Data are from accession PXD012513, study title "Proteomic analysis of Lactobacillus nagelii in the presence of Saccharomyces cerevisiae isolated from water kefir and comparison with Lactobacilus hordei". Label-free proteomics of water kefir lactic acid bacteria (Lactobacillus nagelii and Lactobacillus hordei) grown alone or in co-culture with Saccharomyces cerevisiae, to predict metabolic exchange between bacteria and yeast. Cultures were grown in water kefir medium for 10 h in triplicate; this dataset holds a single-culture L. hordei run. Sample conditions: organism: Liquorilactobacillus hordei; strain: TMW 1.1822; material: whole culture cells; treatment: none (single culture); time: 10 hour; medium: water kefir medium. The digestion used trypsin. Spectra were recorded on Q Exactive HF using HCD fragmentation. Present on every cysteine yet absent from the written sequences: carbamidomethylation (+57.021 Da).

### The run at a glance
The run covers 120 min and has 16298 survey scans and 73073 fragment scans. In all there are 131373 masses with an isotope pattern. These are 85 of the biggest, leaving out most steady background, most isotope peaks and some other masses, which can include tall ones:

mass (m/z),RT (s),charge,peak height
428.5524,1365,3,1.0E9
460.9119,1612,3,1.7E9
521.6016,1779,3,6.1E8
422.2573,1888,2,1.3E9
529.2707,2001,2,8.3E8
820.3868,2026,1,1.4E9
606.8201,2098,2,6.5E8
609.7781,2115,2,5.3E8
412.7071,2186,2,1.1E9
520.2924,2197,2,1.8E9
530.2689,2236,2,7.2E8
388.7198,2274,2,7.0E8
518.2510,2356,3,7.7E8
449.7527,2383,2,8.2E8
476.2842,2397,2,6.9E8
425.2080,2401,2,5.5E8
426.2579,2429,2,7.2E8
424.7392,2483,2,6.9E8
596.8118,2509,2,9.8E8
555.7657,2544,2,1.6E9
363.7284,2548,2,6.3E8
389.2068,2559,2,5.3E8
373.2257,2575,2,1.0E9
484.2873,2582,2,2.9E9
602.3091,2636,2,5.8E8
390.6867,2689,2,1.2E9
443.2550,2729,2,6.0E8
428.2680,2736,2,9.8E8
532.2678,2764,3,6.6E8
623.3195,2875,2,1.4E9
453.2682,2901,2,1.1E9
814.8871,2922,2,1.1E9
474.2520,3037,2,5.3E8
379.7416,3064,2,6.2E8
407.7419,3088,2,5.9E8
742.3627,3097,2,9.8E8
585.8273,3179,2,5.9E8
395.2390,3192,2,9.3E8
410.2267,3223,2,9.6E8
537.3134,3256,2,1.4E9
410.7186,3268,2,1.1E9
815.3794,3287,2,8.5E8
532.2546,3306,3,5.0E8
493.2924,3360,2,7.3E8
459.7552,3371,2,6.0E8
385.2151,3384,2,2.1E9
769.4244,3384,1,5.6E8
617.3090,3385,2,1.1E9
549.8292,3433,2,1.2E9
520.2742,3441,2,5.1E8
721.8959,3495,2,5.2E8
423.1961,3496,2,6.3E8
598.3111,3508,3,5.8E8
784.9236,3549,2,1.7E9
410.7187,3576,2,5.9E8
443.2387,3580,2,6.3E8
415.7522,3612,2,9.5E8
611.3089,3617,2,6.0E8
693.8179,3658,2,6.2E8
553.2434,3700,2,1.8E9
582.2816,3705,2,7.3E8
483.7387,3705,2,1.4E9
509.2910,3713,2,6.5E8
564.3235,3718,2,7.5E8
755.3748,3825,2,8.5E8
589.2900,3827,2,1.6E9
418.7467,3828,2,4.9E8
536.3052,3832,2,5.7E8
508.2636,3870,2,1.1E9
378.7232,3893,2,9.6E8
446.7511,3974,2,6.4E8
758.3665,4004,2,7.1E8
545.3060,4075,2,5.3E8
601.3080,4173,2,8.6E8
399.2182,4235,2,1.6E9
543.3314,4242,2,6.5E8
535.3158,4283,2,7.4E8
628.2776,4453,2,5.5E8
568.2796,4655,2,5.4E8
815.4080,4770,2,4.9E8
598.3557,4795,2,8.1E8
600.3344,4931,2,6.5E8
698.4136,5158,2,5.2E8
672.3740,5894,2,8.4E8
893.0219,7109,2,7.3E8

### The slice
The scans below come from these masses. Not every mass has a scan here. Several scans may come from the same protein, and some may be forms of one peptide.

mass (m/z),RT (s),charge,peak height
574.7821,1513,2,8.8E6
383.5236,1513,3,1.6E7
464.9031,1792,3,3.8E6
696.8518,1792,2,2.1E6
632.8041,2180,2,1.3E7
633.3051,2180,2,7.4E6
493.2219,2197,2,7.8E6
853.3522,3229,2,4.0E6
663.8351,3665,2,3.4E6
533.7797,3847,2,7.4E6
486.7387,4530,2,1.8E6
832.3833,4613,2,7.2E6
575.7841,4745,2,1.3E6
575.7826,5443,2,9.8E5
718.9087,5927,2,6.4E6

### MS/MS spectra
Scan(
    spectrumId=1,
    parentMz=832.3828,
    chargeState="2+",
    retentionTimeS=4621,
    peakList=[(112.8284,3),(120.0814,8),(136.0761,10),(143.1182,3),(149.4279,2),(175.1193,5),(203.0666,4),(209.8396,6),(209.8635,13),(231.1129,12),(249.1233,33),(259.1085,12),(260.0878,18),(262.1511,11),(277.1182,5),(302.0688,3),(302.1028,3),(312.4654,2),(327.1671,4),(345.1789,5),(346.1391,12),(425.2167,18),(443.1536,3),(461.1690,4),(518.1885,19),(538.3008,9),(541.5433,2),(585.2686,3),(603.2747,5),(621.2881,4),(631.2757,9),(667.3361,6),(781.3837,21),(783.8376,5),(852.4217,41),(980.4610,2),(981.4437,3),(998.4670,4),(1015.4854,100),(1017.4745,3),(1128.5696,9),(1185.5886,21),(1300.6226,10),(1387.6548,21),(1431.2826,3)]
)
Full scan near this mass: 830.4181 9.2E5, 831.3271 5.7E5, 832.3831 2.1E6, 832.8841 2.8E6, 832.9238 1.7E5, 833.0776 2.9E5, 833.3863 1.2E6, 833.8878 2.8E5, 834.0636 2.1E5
Peptide matches:
* EFSDGIYANEIYSR (prob. 99%)
Protein: Chromosome partitioning protein (BSQ49_12305, A0A3Q8CAR7, Liquorilactobacillus hordei)
Marked peaks: 120.0814: imm(F), 136.0761: imm(Y), 175.1193: y1+, 203.0666: internal SD, 249.1233: a2+, 259.1085: b2-H2O+, 260.0878: internal SDG, 262.1511: y2+, 277.1182: b2+, 346.1391: b3-H2O+, 425.2167: y3+, 461.1690: b4-H2O+, 518.1885: b5-H2O+, 538.3008: y4+, 631.2757: b6-H2O+, 667.3361: y5+, 781.3837: y6+, 852.4217: y7+, 998.4670: y8-NH3+, 1015.4854: y8+, 1128.5696: y9+, 1185.5886: y10+, 1300.6226: y11+, 1387.6548: y12+

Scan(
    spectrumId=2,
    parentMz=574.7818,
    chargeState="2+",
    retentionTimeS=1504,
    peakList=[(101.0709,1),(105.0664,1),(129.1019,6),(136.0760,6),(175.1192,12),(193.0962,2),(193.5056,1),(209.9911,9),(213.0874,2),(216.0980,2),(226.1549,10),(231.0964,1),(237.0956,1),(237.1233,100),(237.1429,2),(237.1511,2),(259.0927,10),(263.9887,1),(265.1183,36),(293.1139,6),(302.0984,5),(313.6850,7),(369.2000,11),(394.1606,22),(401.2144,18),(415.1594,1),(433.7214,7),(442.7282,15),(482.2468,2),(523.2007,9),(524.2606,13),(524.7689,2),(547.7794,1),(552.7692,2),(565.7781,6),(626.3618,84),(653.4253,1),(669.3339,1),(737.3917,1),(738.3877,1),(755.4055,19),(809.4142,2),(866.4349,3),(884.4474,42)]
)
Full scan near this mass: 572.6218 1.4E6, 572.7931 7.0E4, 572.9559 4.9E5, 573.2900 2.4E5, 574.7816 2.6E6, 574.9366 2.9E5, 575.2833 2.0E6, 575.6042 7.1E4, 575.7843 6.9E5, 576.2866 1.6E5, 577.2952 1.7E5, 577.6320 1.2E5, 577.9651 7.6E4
Peptide matches:
* TYEEPKPER (prob. 99%)
Protein: Chromosome partitioning protein (BSQ49_12305, A0A3Q8CAR7, Liquorilactobacillus hordei)
Marked peaks: 136.0760: imm(Y), 175.1192: y1+, 226.1549: internal PK, 231.0964: internal EE-CO, 237.1233: a2+, 259.0927: internal EE, 265.1183: b2+, 293.1139: internal YE, 313.6850: y5++, 369.2000: y6-H2O++, 394.1606: b3+, 401.2144: y3+, 433.7214: y7-H2O++, 442.7282: y7++, 523.2007: b4+, 524.2606: y8++, 565.7781: precursor-H2O++, 626.3618: y5+, 737.3917: y6-H2O+, 755.4055: y6+, 866.4349: y7-H2O+, 884.4474: y7+

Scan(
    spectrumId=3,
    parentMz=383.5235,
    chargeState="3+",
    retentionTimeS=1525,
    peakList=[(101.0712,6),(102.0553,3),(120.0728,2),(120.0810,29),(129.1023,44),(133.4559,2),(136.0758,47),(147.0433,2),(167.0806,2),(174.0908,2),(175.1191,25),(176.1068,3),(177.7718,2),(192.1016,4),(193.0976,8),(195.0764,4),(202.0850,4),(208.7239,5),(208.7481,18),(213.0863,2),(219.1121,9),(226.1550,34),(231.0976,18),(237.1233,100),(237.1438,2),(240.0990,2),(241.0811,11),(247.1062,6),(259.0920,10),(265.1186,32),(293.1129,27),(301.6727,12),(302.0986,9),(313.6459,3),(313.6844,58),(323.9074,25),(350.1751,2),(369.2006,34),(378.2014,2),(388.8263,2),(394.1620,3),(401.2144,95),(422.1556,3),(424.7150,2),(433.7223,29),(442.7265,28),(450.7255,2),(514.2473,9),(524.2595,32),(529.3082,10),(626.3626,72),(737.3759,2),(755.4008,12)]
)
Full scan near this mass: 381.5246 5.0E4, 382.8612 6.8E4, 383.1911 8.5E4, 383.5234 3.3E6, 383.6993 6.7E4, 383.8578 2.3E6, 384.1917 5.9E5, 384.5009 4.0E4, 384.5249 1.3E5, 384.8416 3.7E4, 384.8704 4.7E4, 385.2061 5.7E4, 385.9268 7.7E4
Same neutral mass as scan 2, at another charge and at about the same time. The peaks in common include that scan's b3+, y1+, y3+, y5+, y5++, y6+, y7++ and y8++.
Peptide matches:
* TYEEPKPER (prob. 99%)
Protein: Chromosome partitioning protein (BSQ49_12305, A0A3Q8CAR7, Liquorilactobacillus hordei)
Marked peaks: 102.0553: imm(E), 136.0758: imm(Y), 175.1191: y1+, 226.1550: internal PK, 231.0976: internal EE-CO, 237.1233: a2+, 241.0811: internal EE-H2O, 247.1062: b2-H2O+, 259.0920: internal EE, 265.1186: b2+, 293.1129: internal YE, 313.6844: y5++, 369.2006: y6-H2O++, 394.1620: b3+, 401.2144: y3+, 422.1556: internal YEE, 433.7223: y7-H2O++, 442.7265: y7++, 524.2595: y8++, 529.3082: y4+, 626.3626: y5+, 755.4008: y6+

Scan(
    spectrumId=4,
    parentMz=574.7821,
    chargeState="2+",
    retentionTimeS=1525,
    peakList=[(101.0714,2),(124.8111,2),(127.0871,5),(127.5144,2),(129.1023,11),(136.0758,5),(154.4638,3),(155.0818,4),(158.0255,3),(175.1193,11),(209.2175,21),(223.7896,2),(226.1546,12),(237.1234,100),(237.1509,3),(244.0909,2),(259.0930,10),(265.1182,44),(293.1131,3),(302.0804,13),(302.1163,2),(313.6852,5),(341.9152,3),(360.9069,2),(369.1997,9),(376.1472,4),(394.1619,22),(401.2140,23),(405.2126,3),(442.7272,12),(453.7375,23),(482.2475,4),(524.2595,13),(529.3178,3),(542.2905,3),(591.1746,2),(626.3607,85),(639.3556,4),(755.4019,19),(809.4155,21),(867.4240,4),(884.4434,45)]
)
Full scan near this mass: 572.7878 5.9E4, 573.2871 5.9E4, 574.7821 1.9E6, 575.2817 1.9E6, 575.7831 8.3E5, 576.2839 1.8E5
The same precursor as scan 2 and at about the same time. Recurring here: scan 2's y1+, y3+, y5+, y5++, y6+, y7+, y7++ and y8++.
Peptide matches:
* TYEEPKPER (prob. 99%)
Protein: Chromosome partitioning protein (BSQ49_12305, A0A3Q8CAR7, Liquorilactobacillus hordei)
Marked peaks: 136.0758: imm(Y), 175.1193: y1+, 226.1546: internal PK, 237.1234: a2+, 259.0930: internal EE, 265.1182: b2+, 293.1131: internal YE, 313.6852: y5++, 369.1997: y6-H2O++, 376.1472: b3-H2O+, 394.1619: b3+, 401.2140: y3+, 442.7272: y7++, 524.2595: y8++, 626.3607: y5+, 755.4019: y6+, 867.4240: y7-NH3+, 884.4434: y7+

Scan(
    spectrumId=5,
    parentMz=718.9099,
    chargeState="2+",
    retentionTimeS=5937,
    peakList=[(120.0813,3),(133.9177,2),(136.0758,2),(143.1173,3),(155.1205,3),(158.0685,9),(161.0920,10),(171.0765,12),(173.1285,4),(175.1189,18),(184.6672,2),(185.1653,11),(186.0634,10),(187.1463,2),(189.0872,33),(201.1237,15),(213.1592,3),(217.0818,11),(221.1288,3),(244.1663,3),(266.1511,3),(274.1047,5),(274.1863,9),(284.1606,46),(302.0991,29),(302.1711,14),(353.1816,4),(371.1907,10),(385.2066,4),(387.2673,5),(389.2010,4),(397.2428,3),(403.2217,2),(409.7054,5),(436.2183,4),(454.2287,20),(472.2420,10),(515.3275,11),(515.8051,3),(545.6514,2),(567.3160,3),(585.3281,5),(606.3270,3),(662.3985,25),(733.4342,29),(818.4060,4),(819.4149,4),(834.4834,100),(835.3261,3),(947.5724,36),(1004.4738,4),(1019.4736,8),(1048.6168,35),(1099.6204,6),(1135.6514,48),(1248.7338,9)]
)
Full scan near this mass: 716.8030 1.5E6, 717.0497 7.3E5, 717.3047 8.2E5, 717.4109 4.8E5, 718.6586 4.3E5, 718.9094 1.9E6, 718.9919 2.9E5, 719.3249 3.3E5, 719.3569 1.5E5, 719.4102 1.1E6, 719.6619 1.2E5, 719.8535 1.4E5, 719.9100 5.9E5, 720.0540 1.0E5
Peptide matches:
* TSLSTITAFQLVR (prob. 99%)
Protein: Chromosome partitioning protein (BSQ49_12305, A0A3Q8CAR7, Liquorilactobacillus hordei)
Marked peaks: 120.0813: imm(F), 161.0920: a2+, 171.0765: b2-H2O+, 173.1285: internal SL-CO, 175.1189: y1+, 185.1653: internal LV-CO, 189.0872: b2+, 201.1237: internal SL, 213.1592: internal LV, 274.1863: y2+, 284.1606: b3-H2O+, 302.1711: b3+, 371.1907: b4-H2O+, 387.2673: y3+, 389.2010: b4+, 403.2217: internal STIT, 472.2420: b5-H2O+, 515.3275: y4+, 515.8051: y9-H2O++, 585.3281: b6-H2O+, 662.3985: y5+, 733.4342: y6+, 834.4834: y7+, 947.5724: y8+, 1048.6168: y9+, 1135.6514: y10+, 1248.7338: y11+

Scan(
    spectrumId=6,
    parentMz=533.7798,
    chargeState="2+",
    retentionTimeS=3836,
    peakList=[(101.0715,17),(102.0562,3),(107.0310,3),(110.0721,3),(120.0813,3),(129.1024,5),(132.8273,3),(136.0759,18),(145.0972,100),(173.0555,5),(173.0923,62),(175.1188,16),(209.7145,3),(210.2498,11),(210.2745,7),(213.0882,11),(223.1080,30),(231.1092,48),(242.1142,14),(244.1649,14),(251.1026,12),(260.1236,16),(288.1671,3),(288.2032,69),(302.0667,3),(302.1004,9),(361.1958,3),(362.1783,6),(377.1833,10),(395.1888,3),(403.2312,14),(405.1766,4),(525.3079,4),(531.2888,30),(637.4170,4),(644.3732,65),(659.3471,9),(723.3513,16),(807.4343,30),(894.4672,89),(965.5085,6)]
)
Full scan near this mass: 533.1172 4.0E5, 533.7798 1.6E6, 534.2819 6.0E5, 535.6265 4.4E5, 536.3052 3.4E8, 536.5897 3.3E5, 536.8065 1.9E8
Peptide matches:
* TASYLQDLR (prob. 99%)
Protein: Chromosome partitioning protein (BSQ49_12305, A0A3Q8CAR7, Liquorilactobacillus hordei)
Marked peaks: 101.0715: imm(Q), 136.0759: imm(Y), 145.0972: a2+, 173.0923: b2+, 175.1188: y1+, 223.1080: internal SY-CO, 242.1142: b3-H2O+, 251.1026: internal SY, 260.1236: b3+, 288.2032: y2+, 403.2312: y3+, 405.1766: b4-H2O+, 531.2888: y4+, 644.3732: y5+, 807.4343: y6+, 894.4672: y7+, 965.5085: y8+

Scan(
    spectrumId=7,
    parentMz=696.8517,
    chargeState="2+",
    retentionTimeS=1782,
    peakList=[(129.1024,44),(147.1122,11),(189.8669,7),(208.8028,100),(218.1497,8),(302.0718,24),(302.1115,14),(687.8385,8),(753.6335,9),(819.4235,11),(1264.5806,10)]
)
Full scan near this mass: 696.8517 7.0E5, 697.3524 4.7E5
Peptide matches:
* KSGSVDNSIADTAK (prob. 90%)
Protein: Chromosome partitioning protein (BSQ49_12305, A0A3Q8CAR7, Liquorilactobacillus hordei)
Marked peaks: 129.1024: y1-H2O+, 147.1122: y1+, 218.1497: y2+, 687.8385: precursor-H2O++, 819.4235: y8+, 1264.5806: y13+

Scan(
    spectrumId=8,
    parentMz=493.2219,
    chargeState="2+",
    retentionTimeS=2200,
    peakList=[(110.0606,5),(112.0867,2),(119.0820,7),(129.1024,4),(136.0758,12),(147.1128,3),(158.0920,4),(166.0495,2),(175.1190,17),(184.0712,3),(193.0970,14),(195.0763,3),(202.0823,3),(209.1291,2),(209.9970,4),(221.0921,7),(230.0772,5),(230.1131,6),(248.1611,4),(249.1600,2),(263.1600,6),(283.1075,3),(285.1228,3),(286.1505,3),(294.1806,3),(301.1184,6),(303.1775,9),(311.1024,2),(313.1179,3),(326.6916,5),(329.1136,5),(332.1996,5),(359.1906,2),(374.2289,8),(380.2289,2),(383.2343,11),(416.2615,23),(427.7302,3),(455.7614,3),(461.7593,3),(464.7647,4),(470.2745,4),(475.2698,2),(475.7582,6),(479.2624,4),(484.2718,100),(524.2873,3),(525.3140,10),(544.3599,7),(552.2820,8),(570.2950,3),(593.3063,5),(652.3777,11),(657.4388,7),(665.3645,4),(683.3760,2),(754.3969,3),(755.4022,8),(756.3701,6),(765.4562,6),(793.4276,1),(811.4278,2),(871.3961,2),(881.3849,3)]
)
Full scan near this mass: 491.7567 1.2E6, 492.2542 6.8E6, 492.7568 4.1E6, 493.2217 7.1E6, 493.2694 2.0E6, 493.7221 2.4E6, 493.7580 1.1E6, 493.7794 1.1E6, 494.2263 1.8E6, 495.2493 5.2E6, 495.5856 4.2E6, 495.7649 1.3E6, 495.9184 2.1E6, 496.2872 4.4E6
Peptide matches:
* NDYNANFK (prob. 90%)
Protein: Chromosome partitioning protein (BSQ49_12305, A0A3Q8CAR7, Liquorilactobacillus hordei)
Marked peaks: 129.1024: y1-H2O+, 136.0758: imm(Y), 147.1128: y1+, 202.0823: a2+, 230.0772: b2+, 294.1806: y2+, 479.2624: y4+, 593.3063: y5+, 756.3701: y6+, 871.3961: y7+

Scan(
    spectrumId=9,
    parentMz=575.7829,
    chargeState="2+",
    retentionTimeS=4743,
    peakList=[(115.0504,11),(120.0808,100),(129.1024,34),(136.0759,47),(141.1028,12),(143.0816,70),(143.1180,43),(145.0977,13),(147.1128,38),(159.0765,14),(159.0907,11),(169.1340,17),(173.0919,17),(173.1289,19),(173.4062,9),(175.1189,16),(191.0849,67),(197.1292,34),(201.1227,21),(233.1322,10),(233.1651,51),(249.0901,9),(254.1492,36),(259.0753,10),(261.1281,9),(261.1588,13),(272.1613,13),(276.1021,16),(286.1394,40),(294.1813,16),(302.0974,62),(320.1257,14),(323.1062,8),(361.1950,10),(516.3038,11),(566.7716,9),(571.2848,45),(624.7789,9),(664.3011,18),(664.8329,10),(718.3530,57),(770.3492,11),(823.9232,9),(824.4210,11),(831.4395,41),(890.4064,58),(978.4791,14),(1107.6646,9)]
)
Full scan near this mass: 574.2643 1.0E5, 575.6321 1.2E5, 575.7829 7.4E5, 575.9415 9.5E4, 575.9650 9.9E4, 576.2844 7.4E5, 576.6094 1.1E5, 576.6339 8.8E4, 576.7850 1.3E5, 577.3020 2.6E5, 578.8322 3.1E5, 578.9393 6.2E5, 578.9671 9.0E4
Peptide matches:
* ATM(+15.99)LFYNFK (prob. 99%)
Protein: Chromosome partitioning protein (BSQ49_12305, A0A3Q8CAR7, Liquorilactobacillus hordei)
Marked peaks: 120.0808: imm(F), 129.1024: y1-H2O+, 136.0759: imm(Y), 145.0977: a2+, 147.1128: y1+, 173.0919: b2+, 294.1813: y2+, 320.1257: b3+, 566.7716: precursor-H2O++, 571.2848: y4+, 718.3530: y5+, 831.4395: y6+, 978.4791: y7+

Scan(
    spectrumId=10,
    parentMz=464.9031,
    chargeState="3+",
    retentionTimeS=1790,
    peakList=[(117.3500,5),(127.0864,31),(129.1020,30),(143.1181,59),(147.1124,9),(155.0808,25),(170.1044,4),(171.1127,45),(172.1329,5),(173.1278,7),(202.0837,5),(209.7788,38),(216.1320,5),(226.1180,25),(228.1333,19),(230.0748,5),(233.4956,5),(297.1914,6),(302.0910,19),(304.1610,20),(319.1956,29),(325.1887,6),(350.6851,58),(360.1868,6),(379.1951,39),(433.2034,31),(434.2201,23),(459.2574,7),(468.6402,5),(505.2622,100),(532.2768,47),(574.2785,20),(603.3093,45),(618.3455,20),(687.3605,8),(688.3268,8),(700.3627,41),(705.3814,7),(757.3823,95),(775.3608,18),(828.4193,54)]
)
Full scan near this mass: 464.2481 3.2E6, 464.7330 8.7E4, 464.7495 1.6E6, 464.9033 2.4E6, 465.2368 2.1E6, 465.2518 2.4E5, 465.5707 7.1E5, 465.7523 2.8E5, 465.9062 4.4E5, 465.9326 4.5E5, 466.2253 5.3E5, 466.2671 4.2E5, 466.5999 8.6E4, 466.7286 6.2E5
Peptide matches:
* KSGSVDNSIADTAK (prob. 99%)
Protein: Chromosome partitioning protein (BSQ49_12305, A0A3Q8CAR7, Liquorilactobacillus hordei)
Marked peaks: 129.1020: y1-H2O+, 147.1124: y1+, 216.1320: b2+, 319.1956: y3+, 360.1868: b4+, 434.2201: y4+, 459.2574: b5+, 505.2622: y5+, 574.2785: b6+, 618.3455: y6+, 687.3605: y7-H2O+, 688.3268: b7+, 705.3814: y7+, 775.3608: b8+

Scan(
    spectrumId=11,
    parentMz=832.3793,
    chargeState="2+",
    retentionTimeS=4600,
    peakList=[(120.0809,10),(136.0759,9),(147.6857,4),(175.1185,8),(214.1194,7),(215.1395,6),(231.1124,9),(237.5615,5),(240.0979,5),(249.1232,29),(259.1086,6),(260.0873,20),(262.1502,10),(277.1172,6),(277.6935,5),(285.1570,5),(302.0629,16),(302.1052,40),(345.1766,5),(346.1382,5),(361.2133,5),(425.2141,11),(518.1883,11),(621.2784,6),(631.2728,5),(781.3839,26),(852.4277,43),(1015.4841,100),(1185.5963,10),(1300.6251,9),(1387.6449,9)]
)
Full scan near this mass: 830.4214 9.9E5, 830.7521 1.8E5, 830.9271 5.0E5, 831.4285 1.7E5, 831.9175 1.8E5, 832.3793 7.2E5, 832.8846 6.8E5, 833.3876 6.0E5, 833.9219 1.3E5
The same precursor as scan 1 and at about the same time. Shared peaks include scan 1's y2+, y3+, y6+, y7+, y8+, y10+, y11+ and y12+.
Peptide matches:
* EFSDGIYANEIYSR (prob. 99%)
Protein: Chromosome partitioning protein (BSQ49_12305, A0A3Q8CAR7, Liquorilactobacillus hordei)
Marked peaks: 120.0809: imm(F), 136.0759: imm(Y), 175.1185: y1+, 249.1232: a2+, 259.1086: b2-H2O+, 260.0873: internal SDG, 262.1502: y2+, 277.1172: b2+, 346.1382: b3-H2O+, 425.2141: y3+, 518.1883: b5-H2O+, 631.2728: b6-H2O+, 781.3839: y6+, 852.4277: y7+, 1015.4841: y8+, 1185.5963: y10+, 1300.6251: y11+, 1387.6449: y12+

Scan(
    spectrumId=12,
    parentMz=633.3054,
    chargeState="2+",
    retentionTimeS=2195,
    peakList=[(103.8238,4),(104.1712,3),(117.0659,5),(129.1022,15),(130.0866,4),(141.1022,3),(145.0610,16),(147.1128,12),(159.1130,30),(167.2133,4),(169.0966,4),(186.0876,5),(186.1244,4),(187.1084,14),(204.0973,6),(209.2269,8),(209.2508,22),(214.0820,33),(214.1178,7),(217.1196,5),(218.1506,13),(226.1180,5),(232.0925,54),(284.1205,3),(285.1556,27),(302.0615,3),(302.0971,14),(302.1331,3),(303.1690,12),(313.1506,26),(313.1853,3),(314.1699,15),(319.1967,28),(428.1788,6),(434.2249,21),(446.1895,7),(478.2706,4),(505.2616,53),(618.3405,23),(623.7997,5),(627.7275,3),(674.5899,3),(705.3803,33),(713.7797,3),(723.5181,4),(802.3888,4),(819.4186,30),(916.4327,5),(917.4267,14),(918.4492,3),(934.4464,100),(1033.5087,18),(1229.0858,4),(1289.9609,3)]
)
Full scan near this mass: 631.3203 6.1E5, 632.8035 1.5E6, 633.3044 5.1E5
Peptide matches:
* SGSVDNSIADTAK as its M+1 isotope (prob. 99%)
Protein: Chromosome partitioning protein (BSQ49_12305, A0A3Q8CAR7, Liquorilactobacillus hordei)
Marked peaks: 117.0659: a2+, 129.1022: y1-H2O+, 130.0866: y1-NH3+, 145.0610: b2+, 147.1128: y1+, 159.1130: internal SV-CO, 169.0966: internal SV-H2O, 187.1084: internal SV, 204.0973: a3+, 214.0820: b3-H2O+, 218.1506: y2+, 232.0925: b3+, 302.1331: internal SVD, 313.1506: b4-H2O+, 319.1967: y3+, 428.1788: b5-H2O+, 434.2249: y4+, 446.1895: b5+, 505.2616: y5+, 618.3405: y6+, 623.7997: precursor-H2O++, 705.3803: y7+, 802.3888: y8-NH3+, 819.4186: y8+, 916.4327: y9-H2O+, 917.4267: y9-NH3+, 934.4464: y9+, 1033.5087: y10+

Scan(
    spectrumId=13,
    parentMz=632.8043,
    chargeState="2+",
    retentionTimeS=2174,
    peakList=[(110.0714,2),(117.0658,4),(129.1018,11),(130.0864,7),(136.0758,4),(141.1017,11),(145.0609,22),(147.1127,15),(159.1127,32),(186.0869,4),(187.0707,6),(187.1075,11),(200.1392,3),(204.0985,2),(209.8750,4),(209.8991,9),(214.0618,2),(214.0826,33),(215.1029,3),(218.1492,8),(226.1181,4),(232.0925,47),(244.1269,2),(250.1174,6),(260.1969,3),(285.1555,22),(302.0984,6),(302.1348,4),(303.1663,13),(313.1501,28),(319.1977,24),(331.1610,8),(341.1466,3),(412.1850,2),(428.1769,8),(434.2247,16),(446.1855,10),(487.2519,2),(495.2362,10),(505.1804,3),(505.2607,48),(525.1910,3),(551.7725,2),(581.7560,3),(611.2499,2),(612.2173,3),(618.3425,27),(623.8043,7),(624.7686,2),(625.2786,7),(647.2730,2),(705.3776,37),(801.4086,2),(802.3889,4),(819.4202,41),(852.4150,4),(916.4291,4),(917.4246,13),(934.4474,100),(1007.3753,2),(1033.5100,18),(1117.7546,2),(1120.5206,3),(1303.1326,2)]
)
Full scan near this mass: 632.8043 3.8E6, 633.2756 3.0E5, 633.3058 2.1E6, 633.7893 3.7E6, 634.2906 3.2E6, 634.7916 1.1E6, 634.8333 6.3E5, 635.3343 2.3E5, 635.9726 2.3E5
Against scan 10, this peptide measures about 128.09 Da lighter. Recurring here: scan 10's y1+, y3+, y4+, y5+, y6+ and y7+. Shifted by that mass: scan 10's b4+ to 232.0925 (b3+ here), b5+ to 331.1610 (b4+ here), b6+ to 446.1855 (b5+ here).
Peptide matches:
* SGSVDNSIADTAK (prob. 99%)
Protein: Chromosome partitioning protein (BSQ49_12305, A0A3Q8CAR7, Liquorilactobacillus hordei)
Marked peaks: 117.0658: a2+, 129.1018: y1-H2O+, 130.0864: y1-NH3+, 145.0609: b2+, 147.1127: y1+, 159.1127: internal SV-CO, 187.0707: internal AD, 187.1075: internal SV, 200.1392: y2-H2O+, 204.0985: a3+, 214.0826: b3-H2O+, 215.1029: internal VD, 218.1492: y2+, 226.1181: internal GSV-H2O, 232.0925: b3+, 244.1269: internal GSV, 302.1348: internal SVD, 303.1663: a4+, 313.1501: b4-H2O+, 319.1977: y3+, 331.1610: b4+, 428.1769: b5-H2O+, 434.2247: y4+, 446.1855: b5+, 487.2519: y5-H2O+, 505.2607: y5+, 551.7725: y11-H2O++, 618.3425: y6+, 623.8043: precursor-H2O++, 705.3776: y7+, 801.4086: y8-H2O+, 802.3889: y8-NH3+, 819.4202: y8+, 916.4291: y9-H2O+, 917.4246: y9-NH3+, 934.4474: y9+, 1033.5100: y10+

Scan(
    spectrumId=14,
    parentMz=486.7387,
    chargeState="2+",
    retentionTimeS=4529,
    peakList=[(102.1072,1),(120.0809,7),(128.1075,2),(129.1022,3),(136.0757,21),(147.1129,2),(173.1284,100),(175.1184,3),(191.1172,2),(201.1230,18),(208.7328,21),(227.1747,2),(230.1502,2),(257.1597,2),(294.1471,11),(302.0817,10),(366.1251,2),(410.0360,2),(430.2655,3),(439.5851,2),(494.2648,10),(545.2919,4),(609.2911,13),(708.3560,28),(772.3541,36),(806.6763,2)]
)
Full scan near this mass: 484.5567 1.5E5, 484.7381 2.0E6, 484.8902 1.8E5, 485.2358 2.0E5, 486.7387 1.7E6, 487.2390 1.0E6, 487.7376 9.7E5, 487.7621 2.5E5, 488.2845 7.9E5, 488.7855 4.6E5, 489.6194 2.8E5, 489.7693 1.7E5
Peptide matches:
* SLYDSLM(+15.99)K (prob. 99%)
Protein: Chromosome partitioning protein (BSQ49_12305, A0A3Q8CAR7, Liquorilactobacillus hordei)
Marked peaks: 129.1022: y1-H2O+, 136.0757: imm(Y), 147.1129: y1+, 173.1284: a2+, 201.1230: b2+, 230.1502: y2-CH4SO+, 294.1471: y2+, 430.2655: y4-CH4SO+, 494.2648: y4+, 545.2919: y5-CH4SO+, 609.2911: y5+, 708.3560: y6-CH4SO+, 772.3541: y6+

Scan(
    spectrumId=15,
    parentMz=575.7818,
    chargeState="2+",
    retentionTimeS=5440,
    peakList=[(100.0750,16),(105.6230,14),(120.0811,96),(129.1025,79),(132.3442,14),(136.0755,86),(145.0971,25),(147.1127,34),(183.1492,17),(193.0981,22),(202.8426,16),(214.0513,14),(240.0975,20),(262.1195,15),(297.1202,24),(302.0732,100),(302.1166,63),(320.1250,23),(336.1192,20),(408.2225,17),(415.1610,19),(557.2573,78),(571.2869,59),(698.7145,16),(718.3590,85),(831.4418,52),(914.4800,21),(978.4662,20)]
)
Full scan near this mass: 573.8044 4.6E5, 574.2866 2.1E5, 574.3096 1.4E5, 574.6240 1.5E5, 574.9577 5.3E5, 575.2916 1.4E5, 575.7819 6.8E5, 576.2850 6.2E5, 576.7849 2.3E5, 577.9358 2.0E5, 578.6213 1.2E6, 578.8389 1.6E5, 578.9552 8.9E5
Same precursor as scan 9, but 12 min later. The peaks in common include that scan's b3+, y1+, y4+, y5+, y6+ and y7+.
Peptide matches:
* ATM(+15.99)LFYNFK (prob. 99%)
Protein: Chromosome partitioning protein (BSQ49_12305, A0A3Q8CAR7, Liquorilactobacillus hordei)
Marked peaks: 120.0811: imm(F), 129.1025: y1-H2O+, 136.0755: imm(Y), 145.0971: a2+, 147.1127: y1+, 262.1195: internal NF, 302.1166: b3-H2O+, 320.1250: b3+, 408.2225: y3+, 571.2869: y4+, 718.3590: y5+, 831.4418: y6+, 914.4800: y7-CH4SO+, 978.4662: y7+

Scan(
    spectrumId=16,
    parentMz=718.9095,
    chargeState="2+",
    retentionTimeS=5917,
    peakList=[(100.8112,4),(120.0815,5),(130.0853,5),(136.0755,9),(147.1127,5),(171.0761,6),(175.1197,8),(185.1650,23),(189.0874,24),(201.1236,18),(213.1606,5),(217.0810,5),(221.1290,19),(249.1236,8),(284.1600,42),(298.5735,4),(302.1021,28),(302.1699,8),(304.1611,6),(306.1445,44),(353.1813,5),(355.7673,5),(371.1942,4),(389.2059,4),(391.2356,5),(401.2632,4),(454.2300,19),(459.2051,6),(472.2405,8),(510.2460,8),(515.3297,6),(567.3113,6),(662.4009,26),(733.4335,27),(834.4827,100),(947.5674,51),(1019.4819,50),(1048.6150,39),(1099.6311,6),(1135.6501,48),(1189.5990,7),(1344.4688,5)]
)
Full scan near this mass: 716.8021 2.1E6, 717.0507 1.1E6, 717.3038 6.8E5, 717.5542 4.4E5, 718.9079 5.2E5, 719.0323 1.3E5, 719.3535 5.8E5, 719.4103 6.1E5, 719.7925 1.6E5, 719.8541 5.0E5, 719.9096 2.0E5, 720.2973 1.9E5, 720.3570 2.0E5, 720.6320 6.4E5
The same precursor as scan 5 and at about the same time. The peaks in common include that scan's y1+, y4+, y5+, y6+, y7+, y8+, y9+ and y10+.
Peptide matches:
* TSLSTITAFQLVR (prob. 99%)
Protein: Chromosome partitioning protein (BSQ49_12305, A0A3Q8CAR7, Liquorilactobacillus hordei)
Marked peaks: 120.0815: imm(F), 171.0761: b2-H2O+, 175.1197: y1+, 185.1650: internal LV-CO, 189.0874: b2+, 201.1236: internal SL, 213.1606: internal LV, 284.1600: b3-H2O+, 302.1699: b3+, 371.1942: b4-H2O+, 389.2059: b4+, 472.2405: b5-H2O+, 515.3297: y4+, 662.4009: y5+, 733.4335: y6+, 834.4827: y7+, 947.5674: y8+, 1048.6150: y9+, 1135.6501: y10+

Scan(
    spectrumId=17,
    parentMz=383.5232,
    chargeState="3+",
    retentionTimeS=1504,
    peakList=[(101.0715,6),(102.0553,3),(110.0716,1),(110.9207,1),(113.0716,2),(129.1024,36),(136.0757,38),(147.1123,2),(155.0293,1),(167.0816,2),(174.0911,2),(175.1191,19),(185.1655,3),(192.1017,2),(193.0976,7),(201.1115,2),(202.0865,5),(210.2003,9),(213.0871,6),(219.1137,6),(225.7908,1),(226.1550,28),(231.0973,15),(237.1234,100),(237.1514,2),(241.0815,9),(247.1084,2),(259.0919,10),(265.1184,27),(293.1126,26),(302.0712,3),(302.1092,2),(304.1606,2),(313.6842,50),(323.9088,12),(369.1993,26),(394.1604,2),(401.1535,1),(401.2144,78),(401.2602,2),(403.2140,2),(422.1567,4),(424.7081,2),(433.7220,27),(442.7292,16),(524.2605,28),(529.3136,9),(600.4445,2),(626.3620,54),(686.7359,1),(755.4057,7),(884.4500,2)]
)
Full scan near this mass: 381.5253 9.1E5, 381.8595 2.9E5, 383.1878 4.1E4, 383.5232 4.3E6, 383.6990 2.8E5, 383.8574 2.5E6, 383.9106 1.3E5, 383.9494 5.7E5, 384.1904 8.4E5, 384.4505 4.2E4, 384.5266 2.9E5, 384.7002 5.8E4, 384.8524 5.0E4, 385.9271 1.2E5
Same precursor as scan 3 and at about the same time. Recurring here: that scan's y1+, y3+, y4+, y5+, y5++, y6+, y7++ and y8++.
Peptide matches:
* TYEEPKPER (prob. 99%)
Protein: Chromosome partitioning protein (BSQ49_12305, A0A3Q8CAR7, Liquorilactobacillus hordei)
Marked peaks: 102.0553: imm(E), 136.0757: imm(Y), 175.1191: y1+, 201.1115: y3++, 226.1550: internal PK, 231.0973: internal EE-CO, 237.1234: a2+, 241.0815: internal EE-H2O, 247.1084: b2-H2O+, 259.0919: internal EE, 265.1184: b2+, 293.1126: internal YE, 304.1606: y2+, 313.6842: y5++, 369.1993: y6-H2O++, 394.1604: b3+, 401.2144: y3+, 422.1567: internal YEE, 433.7220: y7-H2O++, 442.7292: y7++, 524.2605: y8++, 529.3136: y4+, 626.3620: y5+, 755.4057: y6+, 884.4500: y7+

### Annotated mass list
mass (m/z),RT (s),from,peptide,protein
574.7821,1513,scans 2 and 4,TYEEPKPER,Chromosome partitioning protein (A0A3Q8CAR7)
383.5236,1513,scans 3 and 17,TYEEPKPER,Chromosome partitioning protein (A0A3Q8CAR7)
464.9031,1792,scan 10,KSGSVDNSIADTAK,Chromosome partitioning protein (A0A3Q8CAR7)
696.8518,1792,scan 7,KSGSVDNSIADTAK,Chromosome partitioning protein (A0A3Q8CAR7)
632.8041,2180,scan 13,SGSVDNSIADTAK,Chromosome partitioning protein (A0A3Q8CAR7)
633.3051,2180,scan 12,SGSVDNSIADTAK as its M+1 isotope,Chromosome partitioning protein (A0A3Q8CAR7)
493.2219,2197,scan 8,NDYNANFK,Chromosome partitioning protein (A0A3Q8CAR7)
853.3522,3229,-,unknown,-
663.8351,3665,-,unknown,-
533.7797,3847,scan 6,TASYLQDLR,Chromosome partitioning protein (A0A3Q8CAR7)
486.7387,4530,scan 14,SLYDSLM(+15.99)K,Chromosome partitioning protein (A0A3Q8CAR7)
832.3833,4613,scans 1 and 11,EFSDGIYANEIYSR,Chromosome partitioning protein (A0A3Q8CAR7)
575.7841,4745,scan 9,ATM(+15.99)LFYNFK,Chromosome partitioning protein (A0A3Q8CAR7)
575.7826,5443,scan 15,ATM(+15.99)LFYNFK,Chromosome partitioning protein (A0A3Q8CAR7)
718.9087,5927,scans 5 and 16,TSLSTITAFQLVR,Chromosome partitioning protein (A0A3Q8CAR7)

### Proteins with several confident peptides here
- Scans 1, 2, 3, 4, 5, 6, 7, 8, 9, 10, 11, 12, 13, 14, 15, 16 and 17: 9 peptides of Chromosome partitioning protein (BSQ49_12305, A0A3Q8CAR7, Liquorilactobacillus hordei). These scans cover residues 2-10, 16-28, 51-67, 162-178, 189-202 and 204-217 of its 261 residues.